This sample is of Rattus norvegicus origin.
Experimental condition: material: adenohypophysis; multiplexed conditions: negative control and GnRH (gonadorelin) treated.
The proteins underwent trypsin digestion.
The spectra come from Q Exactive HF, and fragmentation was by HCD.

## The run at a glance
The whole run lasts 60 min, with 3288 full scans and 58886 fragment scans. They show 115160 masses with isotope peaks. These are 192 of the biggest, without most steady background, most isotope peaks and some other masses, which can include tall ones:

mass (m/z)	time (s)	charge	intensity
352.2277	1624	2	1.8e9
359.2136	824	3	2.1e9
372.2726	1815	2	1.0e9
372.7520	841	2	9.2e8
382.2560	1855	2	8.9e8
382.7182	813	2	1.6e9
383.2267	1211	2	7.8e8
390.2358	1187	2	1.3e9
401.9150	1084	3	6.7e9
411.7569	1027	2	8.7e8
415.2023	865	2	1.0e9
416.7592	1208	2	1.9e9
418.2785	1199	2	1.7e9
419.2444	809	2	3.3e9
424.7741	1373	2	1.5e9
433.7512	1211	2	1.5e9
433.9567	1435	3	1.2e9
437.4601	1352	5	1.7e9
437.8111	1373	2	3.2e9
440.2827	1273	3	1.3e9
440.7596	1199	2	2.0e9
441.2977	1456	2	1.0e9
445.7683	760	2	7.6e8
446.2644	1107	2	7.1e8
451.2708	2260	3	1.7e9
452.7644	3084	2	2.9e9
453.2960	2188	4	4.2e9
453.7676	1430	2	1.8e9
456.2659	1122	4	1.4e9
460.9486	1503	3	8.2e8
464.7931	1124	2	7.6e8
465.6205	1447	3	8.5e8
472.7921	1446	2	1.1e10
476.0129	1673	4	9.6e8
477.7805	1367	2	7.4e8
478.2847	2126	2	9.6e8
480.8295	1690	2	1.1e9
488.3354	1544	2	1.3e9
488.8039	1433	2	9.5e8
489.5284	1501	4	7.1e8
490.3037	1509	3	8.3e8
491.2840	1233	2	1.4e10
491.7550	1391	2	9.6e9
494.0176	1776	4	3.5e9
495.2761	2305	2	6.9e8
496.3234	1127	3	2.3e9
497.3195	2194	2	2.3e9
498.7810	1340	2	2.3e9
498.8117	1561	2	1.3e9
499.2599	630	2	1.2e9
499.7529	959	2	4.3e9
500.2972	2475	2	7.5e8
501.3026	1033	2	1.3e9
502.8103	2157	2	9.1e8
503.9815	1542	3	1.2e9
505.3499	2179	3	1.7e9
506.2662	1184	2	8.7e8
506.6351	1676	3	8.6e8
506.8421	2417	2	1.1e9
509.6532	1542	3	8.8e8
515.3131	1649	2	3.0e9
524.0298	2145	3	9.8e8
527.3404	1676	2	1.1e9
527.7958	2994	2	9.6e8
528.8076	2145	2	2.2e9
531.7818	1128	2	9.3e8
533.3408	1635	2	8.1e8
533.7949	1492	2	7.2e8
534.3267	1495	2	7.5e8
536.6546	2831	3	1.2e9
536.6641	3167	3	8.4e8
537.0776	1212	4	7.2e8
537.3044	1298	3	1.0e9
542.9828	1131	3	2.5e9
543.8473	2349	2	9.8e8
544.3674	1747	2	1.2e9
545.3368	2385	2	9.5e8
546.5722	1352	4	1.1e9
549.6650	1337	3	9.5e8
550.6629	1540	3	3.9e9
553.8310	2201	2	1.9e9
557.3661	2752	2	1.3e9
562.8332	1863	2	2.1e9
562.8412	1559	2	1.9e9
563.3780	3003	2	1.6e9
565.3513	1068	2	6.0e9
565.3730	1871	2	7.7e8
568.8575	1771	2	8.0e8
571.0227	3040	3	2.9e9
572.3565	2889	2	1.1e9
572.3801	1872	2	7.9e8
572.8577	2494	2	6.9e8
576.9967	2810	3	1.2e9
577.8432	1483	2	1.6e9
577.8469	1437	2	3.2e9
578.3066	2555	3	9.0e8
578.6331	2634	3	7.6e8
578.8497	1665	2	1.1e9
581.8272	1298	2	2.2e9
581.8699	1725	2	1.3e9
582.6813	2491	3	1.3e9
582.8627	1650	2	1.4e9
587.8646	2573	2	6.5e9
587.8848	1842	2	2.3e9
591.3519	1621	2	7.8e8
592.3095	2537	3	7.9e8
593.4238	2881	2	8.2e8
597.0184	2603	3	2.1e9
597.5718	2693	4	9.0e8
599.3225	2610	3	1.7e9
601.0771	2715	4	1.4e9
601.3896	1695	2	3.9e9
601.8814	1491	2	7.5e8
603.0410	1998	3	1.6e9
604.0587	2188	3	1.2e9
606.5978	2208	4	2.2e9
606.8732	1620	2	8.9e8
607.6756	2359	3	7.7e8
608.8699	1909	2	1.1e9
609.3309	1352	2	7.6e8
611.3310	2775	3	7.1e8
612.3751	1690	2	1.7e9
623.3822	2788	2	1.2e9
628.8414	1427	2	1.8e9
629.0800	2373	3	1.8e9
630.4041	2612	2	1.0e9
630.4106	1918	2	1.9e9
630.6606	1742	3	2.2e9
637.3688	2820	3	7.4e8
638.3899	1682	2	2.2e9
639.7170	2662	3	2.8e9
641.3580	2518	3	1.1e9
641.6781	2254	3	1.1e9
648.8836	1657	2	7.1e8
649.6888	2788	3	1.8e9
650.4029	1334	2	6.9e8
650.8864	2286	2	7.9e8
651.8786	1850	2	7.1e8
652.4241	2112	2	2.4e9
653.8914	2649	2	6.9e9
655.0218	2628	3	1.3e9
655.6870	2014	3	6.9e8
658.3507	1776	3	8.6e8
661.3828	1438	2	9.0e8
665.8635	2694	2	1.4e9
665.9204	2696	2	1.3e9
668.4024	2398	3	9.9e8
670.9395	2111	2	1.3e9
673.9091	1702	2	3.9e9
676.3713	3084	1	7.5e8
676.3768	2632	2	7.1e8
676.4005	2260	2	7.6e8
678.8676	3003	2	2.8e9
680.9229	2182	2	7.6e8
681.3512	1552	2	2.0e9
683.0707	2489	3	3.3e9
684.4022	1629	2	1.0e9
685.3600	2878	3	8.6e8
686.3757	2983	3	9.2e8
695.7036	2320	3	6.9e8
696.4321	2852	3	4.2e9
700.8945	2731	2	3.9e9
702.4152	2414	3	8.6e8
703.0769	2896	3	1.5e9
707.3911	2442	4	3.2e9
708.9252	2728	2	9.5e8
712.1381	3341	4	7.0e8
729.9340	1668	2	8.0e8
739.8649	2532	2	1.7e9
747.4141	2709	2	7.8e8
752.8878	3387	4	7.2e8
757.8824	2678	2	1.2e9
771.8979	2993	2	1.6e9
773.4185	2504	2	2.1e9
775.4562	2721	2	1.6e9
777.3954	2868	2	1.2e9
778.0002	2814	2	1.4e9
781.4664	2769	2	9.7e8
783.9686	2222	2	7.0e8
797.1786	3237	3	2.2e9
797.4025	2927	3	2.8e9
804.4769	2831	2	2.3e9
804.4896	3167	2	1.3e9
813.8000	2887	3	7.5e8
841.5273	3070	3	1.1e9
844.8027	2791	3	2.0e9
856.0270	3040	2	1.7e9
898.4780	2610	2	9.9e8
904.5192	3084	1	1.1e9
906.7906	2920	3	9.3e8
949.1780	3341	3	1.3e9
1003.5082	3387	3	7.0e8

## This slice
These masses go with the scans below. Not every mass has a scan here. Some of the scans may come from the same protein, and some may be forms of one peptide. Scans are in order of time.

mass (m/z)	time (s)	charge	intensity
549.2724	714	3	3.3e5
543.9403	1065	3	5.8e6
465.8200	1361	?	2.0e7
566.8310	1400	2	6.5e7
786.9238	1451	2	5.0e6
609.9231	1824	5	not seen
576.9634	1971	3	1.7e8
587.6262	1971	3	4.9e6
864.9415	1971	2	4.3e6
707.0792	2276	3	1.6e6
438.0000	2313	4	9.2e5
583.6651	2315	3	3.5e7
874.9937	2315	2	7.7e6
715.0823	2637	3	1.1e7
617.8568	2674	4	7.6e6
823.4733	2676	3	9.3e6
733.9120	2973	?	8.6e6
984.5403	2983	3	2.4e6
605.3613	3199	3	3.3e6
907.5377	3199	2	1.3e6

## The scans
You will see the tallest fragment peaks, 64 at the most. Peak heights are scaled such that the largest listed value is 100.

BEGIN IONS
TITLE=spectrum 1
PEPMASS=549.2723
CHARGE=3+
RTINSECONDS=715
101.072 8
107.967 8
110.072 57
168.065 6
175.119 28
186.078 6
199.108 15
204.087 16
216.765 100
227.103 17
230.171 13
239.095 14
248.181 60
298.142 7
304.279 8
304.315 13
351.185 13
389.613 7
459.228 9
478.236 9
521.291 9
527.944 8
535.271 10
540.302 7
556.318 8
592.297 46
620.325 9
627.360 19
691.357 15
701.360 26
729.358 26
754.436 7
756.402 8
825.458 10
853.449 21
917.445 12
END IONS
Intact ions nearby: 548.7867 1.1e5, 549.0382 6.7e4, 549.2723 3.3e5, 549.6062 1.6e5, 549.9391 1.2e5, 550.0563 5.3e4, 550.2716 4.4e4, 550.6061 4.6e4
Candidate: (+229.16)-SMSGHPEAAQM(+15.99)VR, probability 99%
What each peak is:
mz,ion
110.07,imm. H
592.30,b4
175.12,y1
729.36,b5
701.36,a5
853.45,y8-CH4SO
627.36,y6-CH4SO
691.36,y6
230.17,intact tag
917.45,y8
535.27,b3
459.23,y8++
478.24,b7++
620.33,y5
756.40,y7-CH4SO
527.94,precursor-CH4SO+++
101.07,imm. Q
556.32,y5-CH4SO
298.14,int PEA

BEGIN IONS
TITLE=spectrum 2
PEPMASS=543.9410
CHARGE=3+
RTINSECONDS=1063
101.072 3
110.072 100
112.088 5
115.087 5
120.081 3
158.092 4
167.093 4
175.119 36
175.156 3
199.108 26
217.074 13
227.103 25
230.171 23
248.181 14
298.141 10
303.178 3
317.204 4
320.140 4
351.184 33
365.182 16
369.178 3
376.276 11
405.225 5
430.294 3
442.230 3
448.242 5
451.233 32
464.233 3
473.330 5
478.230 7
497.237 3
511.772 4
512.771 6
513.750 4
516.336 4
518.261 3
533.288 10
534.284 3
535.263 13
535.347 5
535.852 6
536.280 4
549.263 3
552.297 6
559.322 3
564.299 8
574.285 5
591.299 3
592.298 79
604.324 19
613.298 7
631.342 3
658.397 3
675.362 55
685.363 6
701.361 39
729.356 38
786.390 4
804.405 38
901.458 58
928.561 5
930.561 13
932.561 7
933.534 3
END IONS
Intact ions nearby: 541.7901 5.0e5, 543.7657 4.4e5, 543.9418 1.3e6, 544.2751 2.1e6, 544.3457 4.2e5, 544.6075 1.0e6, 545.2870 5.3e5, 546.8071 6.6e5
Compared with scan 1, this peptide measures about 15.99 Da lighter. Shared peaks include scan 1's b4, b5, b7++ and y1. Shifted by that mass, divided by the ion's charge: that scan's y5 to 604.32, y6 to 675.36, y8 to 901.46, y8++ to 451.23.
Candidate: (+229.16)-SMSGHPEAAQMVR, probability 99%
What each peak is:
mz,ion
110.07,imm. H
592.30,b4
901.46,y8
675.36,y6
701.36,a5
729.36,b5
804.41,y7
175.12,y1
451.23,y8++
199.11,int PE-CO
227.10,int PE
230.17,intact tag
604.32,y5
365.18,b5++
298.14,int PEA
533.29,y4
564.30,a4
478.23,b7++
613.30,b10++
448.24,b2
574.29,b4-H2O
112.09,imm. R-NH3
405.23,y3
513.75,b8++
317.20,b1
786.39,y7-H2O
158.09,y1-NH3
369.18,int PEAA
549.26,b9++
497.24,int PEAAQ
442.23,y8-H2O++
101.07,imm. Q

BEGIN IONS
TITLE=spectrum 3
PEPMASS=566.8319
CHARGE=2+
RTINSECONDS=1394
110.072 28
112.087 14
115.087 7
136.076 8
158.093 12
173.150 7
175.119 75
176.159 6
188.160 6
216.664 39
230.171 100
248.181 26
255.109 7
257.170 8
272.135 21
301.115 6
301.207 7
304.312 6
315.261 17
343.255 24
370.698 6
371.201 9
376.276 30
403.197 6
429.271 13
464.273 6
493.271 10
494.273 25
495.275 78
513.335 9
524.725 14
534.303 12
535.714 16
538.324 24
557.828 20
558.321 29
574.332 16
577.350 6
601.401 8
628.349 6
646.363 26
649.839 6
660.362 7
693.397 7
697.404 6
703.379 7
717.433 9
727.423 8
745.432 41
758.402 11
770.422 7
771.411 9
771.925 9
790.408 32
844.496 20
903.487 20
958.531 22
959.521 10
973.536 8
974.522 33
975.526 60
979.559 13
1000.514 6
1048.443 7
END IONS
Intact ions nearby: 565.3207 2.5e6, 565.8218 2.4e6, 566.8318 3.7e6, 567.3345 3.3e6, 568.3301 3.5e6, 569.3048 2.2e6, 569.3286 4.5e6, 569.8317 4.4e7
Candidate: (+229.16)-LSESVVNR, probability 99%
What each peak is:
mz,ion
230.17,intact tag
175.12,y1
745.43,b5
790.41,y7
558.32,precursor-NH3++
646.36,b4
343.26,b1
272.14,y2-NH3
557.83,precursor-H2O++
844.50,b6
315.26,a1
574.33,y5
112.09,imm. R-NH3
158.09,y1-NH3
371.20,y3-NH3
717.43,a5
727.42,b5-H2O
703.38,y6
628.35,b4-H2O

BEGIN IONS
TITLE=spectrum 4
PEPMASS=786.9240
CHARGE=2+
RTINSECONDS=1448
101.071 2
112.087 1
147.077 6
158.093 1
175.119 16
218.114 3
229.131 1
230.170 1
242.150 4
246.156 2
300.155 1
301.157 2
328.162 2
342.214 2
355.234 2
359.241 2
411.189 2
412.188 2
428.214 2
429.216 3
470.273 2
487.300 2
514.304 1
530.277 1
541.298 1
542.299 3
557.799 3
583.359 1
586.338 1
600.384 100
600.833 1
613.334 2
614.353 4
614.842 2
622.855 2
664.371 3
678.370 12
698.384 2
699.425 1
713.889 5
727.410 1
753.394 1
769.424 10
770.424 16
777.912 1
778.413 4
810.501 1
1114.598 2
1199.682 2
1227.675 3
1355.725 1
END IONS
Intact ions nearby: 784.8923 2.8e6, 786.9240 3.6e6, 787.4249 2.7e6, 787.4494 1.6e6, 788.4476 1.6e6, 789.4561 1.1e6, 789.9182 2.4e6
Candidate: (+229.16)-RVEPVC(+57.02)SGLQAQ, probability 70%
What each peak is:
mz,ion
678.37,b10++
147.08,y1
713.89,b11++
778.41,precursor-NH3++
218.11,y2
557.80,b8++
1227.68,b9
1199.68,a9
101.07,imm. Q
328.16,y3-H2O
1114.60,b8
1355.73,b10
777.91,precursor-H2O++
230.17,intact tag
112.09,imm. R-NH3
810.50,b5

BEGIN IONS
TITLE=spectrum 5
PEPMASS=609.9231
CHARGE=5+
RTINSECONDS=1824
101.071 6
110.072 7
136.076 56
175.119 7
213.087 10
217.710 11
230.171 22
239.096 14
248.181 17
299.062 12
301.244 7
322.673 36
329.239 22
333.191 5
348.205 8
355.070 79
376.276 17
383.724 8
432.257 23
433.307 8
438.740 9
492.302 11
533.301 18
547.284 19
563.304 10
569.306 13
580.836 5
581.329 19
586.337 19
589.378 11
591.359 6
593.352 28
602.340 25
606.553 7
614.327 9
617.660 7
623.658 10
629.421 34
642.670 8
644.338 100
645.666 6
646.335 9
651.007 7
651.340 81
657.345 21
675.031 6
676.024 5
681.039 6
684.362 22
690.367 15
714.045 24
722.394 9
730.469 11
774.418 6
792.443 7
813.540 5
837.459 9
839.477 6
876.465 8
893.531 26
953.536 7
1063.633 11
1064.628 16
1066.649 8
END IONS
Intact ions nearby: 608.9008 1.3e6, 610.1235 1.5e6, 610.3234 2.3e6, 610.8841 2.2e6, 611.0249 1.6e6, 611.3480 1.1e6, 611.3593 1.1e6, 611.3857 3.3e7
Candidate: (+229.16)-K(+229.16)THIQDNHDGTYTVAYVPDVTGR, probability 99%
What each peak is:
mz,ion
644.34,y6
136.08,imm. Y
322.67,y6++
714.05,b15+++
432.26,y4
230.17,intact tag
657.35,b13+++
547.28,y5
690.37,b14+++
569.31,b11+++
623.66,b12+++
175.12,y1
110.07,imm. H
591.36,b6++
101.07,imm. Q
774.42,b9++
333.19,y3

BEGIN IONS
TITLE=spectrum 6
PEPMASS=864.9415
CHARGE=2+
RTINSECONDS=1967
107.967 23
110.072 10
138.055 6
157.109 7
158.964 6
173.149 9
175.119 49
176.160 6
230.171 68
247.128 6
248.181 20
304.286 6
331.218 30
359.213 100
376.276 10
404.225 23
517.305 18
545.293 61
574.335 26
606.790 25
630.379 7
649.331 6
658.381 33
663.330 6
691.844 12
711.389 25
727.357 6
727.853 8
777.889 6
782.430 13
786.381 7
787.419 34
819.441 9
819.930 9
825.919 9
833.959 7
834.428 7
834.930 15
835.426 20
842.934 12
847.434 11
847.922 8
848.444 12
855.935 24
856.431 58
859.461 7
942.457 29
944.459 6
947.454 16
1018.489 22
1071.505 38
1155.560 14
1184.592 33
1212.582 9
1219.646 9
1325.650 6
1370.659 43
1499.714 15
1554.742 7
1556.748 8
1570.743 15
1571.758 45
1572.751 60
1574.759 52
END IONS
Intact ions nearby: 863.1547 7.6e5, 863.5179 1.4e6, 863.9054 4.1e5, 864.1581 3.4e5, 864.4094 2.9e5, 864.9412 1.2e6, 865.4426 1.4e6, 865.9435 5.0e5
Candidate: (+229.16)-EWIEC(+57.02)AHGIGATR, probability 99%
What each peak is:
mz,ion
359.21,b1
230.17,intact tag
545.29,b2
856.43,precursor-NH3++
175.12,y1
1370.66,y12
1071.51,y10
787.42,b4
1184.59,y11
658.38,b3
331.22,a1
942.46,y9
574.34,y6
606.79,b8++
711.39,y7
855.94,precursor-H2O++
404.23,y4
1018.49,b6
517.31,y5
947.45,b5
1155.56,b7
782.43,y8
691.84,b10++
110.07,imm. H
1212.58,b8
727.85,b11++ 13C
1554.74,b12
157.11,y1-H2O
630.38,a3
663.33,b9++
1325.65,b9
777.89,b12++
727.36,b11++

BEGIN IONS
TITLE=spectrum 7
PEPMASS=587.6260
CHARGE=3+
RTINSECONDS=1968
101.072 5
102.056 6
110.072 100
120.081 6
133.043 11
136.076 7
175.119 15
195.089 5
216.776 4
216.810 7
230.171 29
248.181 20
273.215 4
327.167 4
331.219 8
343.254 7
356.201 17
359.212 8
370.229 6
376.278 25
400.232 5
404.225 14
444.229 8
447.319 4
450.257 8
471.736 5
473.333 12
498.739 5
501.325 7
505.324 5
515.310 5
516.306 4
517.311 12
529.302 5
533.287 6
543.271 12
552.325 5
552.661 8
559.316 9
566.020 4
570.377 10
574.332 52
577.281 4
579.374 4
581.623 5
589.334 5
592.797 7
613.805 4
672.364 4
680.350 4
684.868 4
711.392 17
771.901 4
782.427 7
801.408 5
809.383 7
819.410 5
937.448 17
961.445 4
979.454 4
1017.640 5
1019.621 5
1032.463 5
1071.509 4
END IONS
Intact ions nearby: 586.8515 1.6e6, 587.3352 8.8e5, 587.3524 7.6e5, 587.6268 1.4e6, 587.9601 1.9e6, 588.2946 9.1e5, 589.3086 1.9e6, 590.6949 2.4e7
Relative to scan 6, the neutral mass is about 31.99 Da heavier. Shared peaks include that scan's b1, y1, y4, y5, y6, y7, y8 and y10. Shifted by that mass: that scan's b2 to 577.28, b4 to 819.41, b5 to 979.45.
Candidate: (+229.16)-EW(+31.99)IEC(+57.02)AHGIGATR, probability 90%
What each peak is:
mz,ion
110.07,imm. H
574.33,y6
230.17,intact tag
711.39,y7
356.20,y7++
175.12,y1
404.23,y4
517.31,y5
133.04,imm. C(cam)
331.22,a1
359.21,b1
782.43,y8
592.80,y11++
102.06,imm. E
581.62,precursor-H2O+++
801.41,b4-H2O
195.09,int HG
471.74,y9++
1032.46,b6-H2O
819.41,b4
577.28,b2
1071.51,y10
672.36,b3-H2O
961.45,b5-H2O
979.45,b5

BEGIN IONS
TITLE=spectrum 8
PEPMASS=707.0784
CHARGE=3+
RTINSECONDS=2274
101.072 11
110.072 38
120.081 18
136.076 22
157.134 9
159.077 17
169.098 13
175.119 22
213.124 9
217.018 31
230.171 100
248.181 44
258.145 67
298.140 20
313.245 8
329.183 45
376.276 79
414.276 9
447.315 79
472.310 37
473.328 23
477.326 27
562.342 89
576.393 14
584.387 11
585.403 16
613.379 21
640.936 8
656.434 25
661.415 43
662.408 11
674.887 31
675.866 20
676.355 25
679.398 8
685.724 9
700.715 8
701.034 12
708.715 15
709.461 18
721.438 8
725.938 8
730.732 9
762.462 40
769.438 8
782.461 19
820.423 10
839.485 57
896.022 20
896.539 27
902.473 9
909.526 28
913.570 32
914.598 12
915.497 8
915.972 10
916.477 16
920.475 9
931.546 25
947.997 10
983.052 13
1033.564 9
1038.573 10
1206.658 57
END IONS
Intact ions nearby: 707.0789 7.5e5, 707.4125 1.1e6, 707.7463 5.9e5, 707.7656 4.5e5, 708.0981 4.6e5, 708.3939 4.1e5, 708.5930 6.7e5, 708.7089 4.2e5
Candidate: TGVAINK(+229.16)PAEFTVDAK(+229.16), probability 99%
What each peak is:
mz,ion
230.17,intact tag
562.34,y3
447.32,y2
376.28,y1
258.15,b3
839.49,y11++
1206.66,y9
329.18,b4
661.42,y4
762.46,y5
472.31,int NK(+229.16)
913.57,b7
909.53,y6
896.54,b7-NH3
656.43,int AINK(+229.16)
931.55,y13++
896.02,y12++
298.14,int PAE
782.46,y10++
120.08,imm. F
159.08,b2
169.10,int PA
1038.57,y7
679.40,b11++

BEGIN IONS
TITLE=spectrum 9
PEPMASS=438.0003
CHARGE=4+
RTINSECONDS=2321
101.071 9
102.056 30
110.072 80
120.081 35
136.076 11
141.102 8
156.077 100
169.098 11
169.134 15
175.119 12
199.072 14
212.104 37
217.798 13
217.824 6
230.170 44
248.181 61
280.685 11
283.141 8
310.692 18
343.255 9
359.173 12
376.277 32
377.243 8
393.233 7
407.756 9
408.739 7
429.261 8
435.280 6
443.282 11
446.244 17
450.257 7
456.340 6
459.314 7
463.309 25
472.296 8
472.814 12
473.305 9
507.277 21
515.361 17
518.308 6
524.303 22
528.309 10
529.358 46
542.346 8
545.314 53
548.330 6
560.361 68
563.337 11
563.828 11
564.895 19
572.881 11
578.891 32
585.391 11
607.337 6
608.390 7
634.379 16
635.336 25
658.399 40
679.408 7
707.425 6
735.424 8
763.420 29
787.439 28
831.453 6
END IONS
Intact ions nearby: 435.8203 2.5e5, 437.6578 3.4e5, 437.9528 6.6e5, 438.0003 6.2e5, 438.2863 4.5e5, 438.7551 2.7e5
Candidate: (+229.16)-YGGQPVPNFPSK(+229.16), probability 99%
What each peak is:
mz,ion
560.36,y3
230.17,intact tag
120.08,imm. F
376.28,y1
463.31,y2
635.34,b4
507.28,b3
359.17,int PNF
280.69,y3++
136.08,imm. Y
101.07,imm. Q
283.14,int GQP
542.35,y3-H2O
393.23,b1
450.26,b2
607.34,a4
831.45,b6
707.43,y4

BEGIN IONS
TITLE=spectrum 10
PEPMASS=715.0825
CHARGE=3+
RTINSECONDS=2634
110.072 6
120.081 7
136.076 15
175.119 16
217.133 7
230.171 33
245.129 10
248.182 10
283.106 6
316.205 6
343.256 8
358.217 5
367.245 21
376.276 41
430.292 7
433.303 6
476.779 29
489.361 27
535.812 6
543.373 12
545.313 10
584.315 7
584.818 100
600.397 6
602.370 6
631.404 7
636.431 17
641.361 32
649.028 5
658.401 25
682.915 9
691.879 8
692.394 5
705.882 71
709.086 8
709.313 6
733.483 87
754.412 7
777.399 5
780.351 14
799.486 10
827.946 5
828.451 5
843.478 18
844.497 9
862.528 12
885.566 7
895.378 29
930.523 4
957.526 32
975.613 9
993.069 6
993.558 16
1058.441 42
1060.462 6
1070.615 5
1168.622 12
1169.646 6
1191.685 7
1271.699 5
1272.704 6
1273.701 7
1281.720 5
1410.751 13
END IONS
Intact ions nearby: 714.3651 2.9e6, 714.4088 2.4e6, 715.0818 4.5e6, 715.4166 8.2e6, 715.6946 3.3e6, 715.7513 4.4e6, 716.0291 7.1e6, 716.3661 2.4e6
Candidate: (+229.16)-K(+229.16)YSDTDIEPFLK(+229.16), probability 99%
What each peak is:
mz,ion
584.82,b6++
733.48,y4
705.88,b8++
376.28,y1
230.17,intact tag
641.36,b7++
476.78,b4++
489.36,y2
367.25,y4++
636.43,y3
136.08,imm. Y
1410.75,b8
862.53,y5
1168.62,b6
245.13,int PF
975.61,y6
709.09,precursor-H2O+++
217.13,int PF-CO
120.08,imm. F
1191.69,y8
754.41,b9++
828.45,b10++ 13C
1281.72,b7
827.95,b10++

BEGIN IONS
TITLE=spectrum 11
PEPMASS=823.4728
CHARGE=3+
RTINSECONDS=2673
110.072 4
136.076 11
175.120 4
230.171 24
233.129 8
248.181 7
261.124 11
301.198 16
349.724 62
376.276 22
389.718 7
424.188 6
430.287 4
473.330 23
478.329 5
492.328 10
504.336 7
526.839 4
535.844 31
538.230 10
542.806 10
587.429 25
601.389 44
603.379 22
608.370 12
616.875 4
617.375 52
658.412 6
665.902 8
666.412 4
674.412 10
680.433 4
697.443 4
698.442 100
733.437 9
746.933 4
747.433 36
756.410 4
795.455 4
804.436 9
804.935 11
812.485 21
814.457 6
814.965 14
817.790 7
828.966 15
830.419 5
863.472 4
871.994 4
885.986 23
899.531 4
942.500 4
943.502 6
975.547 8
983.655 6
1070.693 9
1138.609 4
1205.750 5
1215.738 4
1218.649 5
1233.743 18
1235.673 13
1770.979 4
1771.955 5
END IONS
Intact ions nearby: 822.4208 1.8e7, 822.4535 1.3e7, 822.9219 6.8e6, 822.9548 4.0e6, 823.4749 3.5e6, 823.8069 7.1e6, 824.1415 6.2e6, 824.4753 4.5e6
Candidate: (+229.16)-K(+229.16)PWLSYPYYNPPQK(+229.16), probability 99%
What each peak is:
mz,ion
698.44,y4
349.72,y4++
617.38,b6++
601.39,y3
747.43,b8++
535.84,b5++
587.43,b1
230.17,intact tag
885.99,b10++
376.28,y1
812.49,y5
1233.74,b6
301.20,y3++
828.97,b9++
1235.67,y8
608.37,b6-H2O++
136.08,imm. Y
261.12,int YP
492.33,b4++
538.23,int PYYN
665.90,b7++
975.55,y6
233.13,int YP-CO
504.34,y2
817.79,precursor-NH3+++
424.19,int YPY
983.66,b4
1205.75,a6
1218.65,y8-NH3
1770.98,b10
795.46,y5-NH3
526.84,b5-H2O++
1138.61,y7
1215.74,b6-H2O
680.43,y4-H2O

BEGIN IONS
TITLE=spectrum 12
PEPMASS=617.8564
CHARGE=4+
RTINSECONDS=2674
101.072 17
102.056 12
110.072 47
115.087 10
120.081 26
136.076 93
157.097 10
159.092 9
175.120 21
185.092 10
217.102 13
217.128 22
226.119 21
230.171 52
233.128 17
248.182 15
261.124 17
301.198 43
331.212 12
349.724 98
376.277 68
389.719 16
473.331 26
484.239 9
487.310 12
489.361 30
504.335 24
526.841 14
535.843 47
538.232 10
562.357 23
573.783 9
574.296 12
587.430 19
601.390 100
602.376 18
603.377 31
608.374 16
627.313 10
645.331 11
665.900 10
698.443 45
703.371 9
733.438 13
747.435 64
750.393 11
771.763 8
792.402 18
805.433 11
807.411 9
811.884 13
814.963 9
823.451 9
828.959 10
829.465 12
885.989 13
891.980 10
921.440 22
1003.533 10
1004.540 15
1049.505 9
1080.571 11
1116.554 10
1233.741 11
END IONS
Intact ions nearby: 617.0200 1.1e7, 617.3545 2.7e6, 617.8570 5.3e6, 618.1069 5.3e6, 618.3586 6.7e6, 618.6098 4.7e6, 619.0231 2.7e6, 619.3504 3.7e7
The same neutral mass as scan 11, in a different charge state and at about the same time. Recurring here: that scan's b9++, b10++, y1, y2, y3, y3++, y4 and y4++.
Candidate: (+229.16)-K(+229.16)PWLSYPYYNPPQK(+229.16), probability 99%
What each peak is:
mz,ion
601.39,y3
349.72,y4++
136.08,imm. Y
376.28,y1
747.44,b8++
230.17,intact tag
535.84,b5++
698.44,y4
301.20,y3++
504.34,y2
226.12,int PQ
587.43,b1
261.12,int YP
233.13,int YP-CO
101.07,imm. Q
608.37,b6-H2O++
526.84,b5-H2O++
885.99,b10++
487.31,y2-NH3
829.47,b9++ 13C
1233.74,b6
828.96,b9++
665.90,b7++
538.23,int PYYN
159.09,imm. W

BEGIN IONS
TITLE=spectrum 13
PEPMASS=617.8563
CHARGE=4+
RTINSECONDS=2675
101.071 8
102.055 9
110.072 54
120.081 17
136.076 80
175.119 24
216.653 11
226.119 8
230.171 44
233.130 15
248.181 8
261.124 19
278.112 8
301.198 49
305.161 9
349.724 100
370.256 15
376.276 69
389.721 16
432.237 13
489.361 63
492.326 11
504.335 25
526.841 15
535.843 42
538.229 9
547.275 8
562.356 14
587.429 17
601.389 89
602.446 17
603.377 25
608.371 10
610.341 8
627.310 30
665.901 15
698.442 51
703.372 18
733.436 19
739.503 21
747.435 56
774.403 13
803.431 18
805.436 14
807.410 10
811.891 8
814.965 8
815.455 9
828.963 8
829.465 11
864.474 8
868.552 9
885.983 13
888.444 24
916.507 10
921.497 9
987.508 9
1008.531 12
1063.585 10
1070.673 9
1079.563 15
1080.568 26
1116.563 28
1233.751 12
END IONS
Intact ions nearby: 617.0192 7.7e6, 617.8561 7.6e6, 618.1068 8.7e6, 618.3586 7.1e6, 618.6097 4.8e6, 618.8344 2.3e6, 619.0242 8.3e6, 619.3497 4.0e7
Same precursor as scan 12 and at about the same time. The peaks in common include that scan's b9++, b10++, y1, y2, y3, y3++, y4 and y4++.
Candidate: (+229.16)-K(+229.16)PWLSYPYYNPPQK(+229.16), probability 99%
What each peak is:
mz,ion
349.72,y4++
601.39,y3
136.08,imm. Y
376.28,y1
747.44,b8++
698.44,y4
301.20,y3++
230.17,intact tag
535.84,b5++
504.34,y2
261.12,int YP
587.43,b1
233.13,int YP-CO
526.84,b5-H2O++
665.90,b7++
885.98,b10++
1233.75,b6
829.47,b9++ 13C
492.33,b4++
608.37,b6-H2O++
538.23,int PYYN
1070.67,b5
828.96,b9++
101.07,imm. Q
278.11,int YN
226.12,int PQ

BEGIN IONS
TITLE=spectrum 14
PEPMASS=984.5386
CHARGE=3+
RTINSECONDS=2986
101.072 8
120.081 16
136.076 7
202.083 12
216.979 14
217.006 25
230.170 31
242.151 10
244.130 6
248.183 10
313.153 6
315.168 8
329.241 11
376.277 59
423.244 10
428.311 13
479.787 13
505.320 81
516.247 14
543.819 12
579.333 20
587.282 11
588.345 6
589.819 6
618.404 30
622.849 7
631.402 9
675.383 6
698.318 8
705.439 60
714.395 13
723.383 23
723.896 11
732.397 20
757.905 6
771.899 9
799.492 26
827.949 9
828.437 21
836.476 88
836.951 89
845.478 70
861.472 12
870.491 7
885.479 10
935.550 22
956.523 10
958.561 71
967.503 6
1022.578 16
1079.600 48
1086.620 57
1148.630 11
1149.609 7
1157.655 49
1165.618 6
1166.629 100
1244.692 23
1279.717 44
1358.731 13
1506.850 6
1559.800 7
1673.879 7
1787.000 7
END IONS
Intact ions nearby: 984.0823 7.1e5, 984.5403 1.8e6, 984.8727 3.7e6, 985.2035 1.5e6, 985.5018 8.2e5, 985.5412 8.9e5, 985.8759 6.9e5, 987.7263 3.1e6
Candidate: (+229.16)-VVC(+57.02)SGLLQASNSNLISGSVMSIEK(+229.16), probability 99%
What each peak is:
mz,ion
1166.63,y9
836.48,y5
505.32,y2
958.56,b7
845.48,b6
705.44,y4
376.28,y1
1086.62,b8
1157.66,b9
1079.60,y8
1279.72,y10
230.17,intact tag
618.40,y3
1244.69,b10
935.55,y6
732.40,b5
1022.58,y7
1358.73,b11
428.31,b2
202.08,int SN
329.24,b1
1148.63,y9-H2O
242.15,int LQ
101.07,imm. Q
315.17,int SNL
1149.61,y9-NH3
1559.80,b13
244.13,int GSV
588.35,b3
1506.85,y12

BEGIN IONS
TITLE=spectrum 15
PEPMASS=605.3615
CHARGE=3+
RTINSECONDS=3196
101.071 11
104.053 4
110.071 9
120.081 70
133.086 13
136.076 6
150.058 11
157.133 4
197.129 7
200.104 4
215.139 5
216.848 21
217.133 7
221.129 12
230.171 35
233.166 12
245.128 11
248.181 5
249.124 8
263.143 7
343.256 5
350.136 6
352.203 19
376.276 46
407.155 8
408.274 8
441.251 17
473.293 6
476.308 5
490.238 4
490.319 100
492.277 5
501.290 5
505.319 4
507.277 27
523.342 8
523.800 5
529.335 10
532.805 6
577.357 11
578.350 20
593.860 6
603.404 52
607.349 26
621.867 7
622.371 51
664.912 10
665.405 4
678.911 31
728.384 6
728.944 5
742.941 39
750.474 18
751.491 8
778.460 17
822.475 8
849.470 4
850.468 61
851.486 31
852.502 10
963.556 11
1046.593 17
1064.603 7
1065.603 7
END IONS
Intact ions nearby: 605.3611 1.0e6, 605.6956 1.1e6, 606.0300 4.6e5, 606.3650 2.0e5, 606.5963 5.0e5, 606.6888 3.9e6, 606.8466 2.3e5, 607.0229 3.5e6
Candidate: (+229.16)-YNVPFLTFINK(+229.16), probability 99%
What each peak is:
mz,ion
490.32,y2
120.08,imm. F
850.47,b5
603.40,y3
376.28,y1
230.17,intact tag
507.28,b2
578.35,a3
750.47,y4
1046.59,b7-H2O
221.13,int TF-CO
963.56,b6
245.13,int PF
249.12,int TF
822.48,a5
217.13,int PF-CO
197.13,int VP
1065.60,b7 13C
1064.60,b7
136.08,imm. Y
473.29,y2-NH3
215.14,int LT

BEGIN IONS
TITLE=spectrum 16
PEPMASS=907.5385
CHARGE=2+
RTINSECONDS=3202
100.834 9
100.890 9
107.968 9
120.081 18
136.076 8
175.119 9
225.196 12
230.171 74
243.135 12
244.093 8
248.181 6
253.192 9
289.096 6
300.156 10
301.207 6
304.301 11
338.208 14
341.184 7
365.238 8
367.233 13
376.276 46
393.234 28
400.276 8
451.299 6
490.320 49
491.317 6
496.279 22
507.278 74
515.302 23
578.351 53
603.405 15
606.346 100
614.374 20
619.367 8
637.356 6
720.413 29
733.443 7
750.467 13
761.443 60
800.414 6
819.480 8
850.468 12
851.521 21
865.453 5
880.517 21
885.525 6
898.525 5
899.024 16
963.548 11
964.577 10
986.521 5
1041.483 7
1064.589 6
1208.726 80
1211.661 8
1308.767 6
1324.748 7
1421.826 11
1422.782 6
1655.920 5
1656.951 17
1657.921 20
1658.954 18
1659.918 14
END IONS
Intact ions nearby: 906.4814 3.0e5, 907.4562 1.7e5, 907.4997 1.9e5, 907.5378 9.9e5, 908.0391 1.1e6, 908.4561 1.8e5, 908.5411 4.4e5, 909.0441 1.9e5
Same neutral mass as scan 15, in a different charge state and at about the same time. Shared peaks include that scan's b2, b5, b6, b7, y1, y2, y3 and y4.
Candidate: (+229.16)-YNVPFLTFINK(+229.16), probability 99%
What each peak is:
mz,ion
606.35,b3
1208.73,y8
230.17,intact tag
507.28,b2
578.35,a3
490.32,y2
376.28,y1
393.23,b1
851.52,y5
120.08,imm. F
899.02,precursor-NH3++
603.41,y3
750.47,y4
850.47,b5
1421.83,y10
963.55,b6
1211.66,b8
136.08,imm. Y
365.24,a1
733.44,y4-NH3
1324.75,b9
1064.59,b7
898.53,precursor-H2O++

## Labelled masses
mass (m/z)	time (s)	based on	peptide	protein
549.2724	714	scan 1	(+229.16)-SMSGHPEAAQM(+15.99)VR	Ckap5
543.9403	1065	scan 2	(+229.16)-SMSGHPEAAQMVR	Ckap5
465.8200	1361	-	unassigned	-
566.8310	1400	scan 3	(+229.16)-LSESVVNR	Chchd6
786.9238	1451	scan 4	(+229.16)-RVEPVC(+57.02)SGLQAQ (uncertain)	Chchd6, if the peptide is right
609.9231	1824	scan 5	(+229.16)-K(+229.16)THIQDNHDGTYTVAYVPDVTGR	Flna
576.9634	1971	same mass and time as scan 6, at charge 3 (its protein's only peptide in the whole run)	(+229.16)-EWIEC(+57.02)AHGIGATR	NADH dehydrogenase [ubiquinone] iron-sulfur protein 5 (A6IS32) (rests on one peptide)
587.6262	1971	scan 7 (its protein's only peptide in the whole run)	(+229.16)-EW(+31.99)IEC(+57.02)AHGIGATR	NADH dehydrogenase [ubiquinone] iron-sulfur protein 5 (A6IS32) (rests on one peptide)
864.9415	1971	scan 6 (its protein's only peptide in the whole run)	(+229.16)-EWIEC(+57.02)AHGIGATR	NADH dehydrogenase [ubiquinone] iron-sulfur protein 5 (A6IS32) (rests on one peptide)
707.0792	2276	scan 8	TGVAINK(+229.16)PAEFTVDAK(+229.16)	Flna
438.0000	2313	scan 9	(+229.16)-YGGQPVPNFPSK(+229.16)	Flna
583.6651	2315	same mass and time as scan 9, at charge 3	(+229.16)-YGGQPVPNFPSK(+229.16)	Flna
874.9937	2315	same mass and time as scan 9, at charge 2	(+229.16)-YGGQPVPNFPSK(+229.16)	Flna
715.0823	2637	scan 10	(+229.16)-K(+229.16)YSDTDIEPFLK(+229.16)	Ckap5
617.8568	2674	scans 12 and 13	(+229.16)-K(+229.16)PWLSYPYYNPPQK(+229.16)	Pcyox1
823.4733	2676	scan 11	(+229.16)-K(+229.16)PWLSYPYYNPPQK(+229.16)	Pcyox1
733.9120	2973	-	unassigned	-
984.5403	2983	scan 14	(+229.16)-VVC(+57.02)SGLLQASNSNLISGSVMSIEK(+229.16)	Pcyox1
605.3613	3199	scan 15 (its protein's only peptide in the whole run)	(+229.16)-YNVPFLTFINK(+229.16)	Gfm1 (rests on one peptide)
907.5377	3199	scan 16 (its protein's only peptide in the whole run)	(+229.16)-YNVPFLTFINK(+229.16)	Gfm1 (rests on one peptide)

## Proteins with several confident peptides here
- Scans 1, 2 and 10: 2 peptides of Cytoskeleton-associated protein 5 (Ckap5, A0A8I6ALB1). These scans cover residues 1477-1489 and 1867-1878 of its 2040 residues.
- Scans 5, 8 and 9: 3 peptides of Filamin A (Flna, A0A8I5ZV49). These scans cover residues 685-700, 1235-1246 and 1593-1615 of its 2647 residues.
- Scans 11, 12, 13 and 14: 2 peptides of Prenylcysteine oxidase 1 (Pcyox1, Q99ML5). These scans cover residues 256-279 and 430-443 of its 504 residues.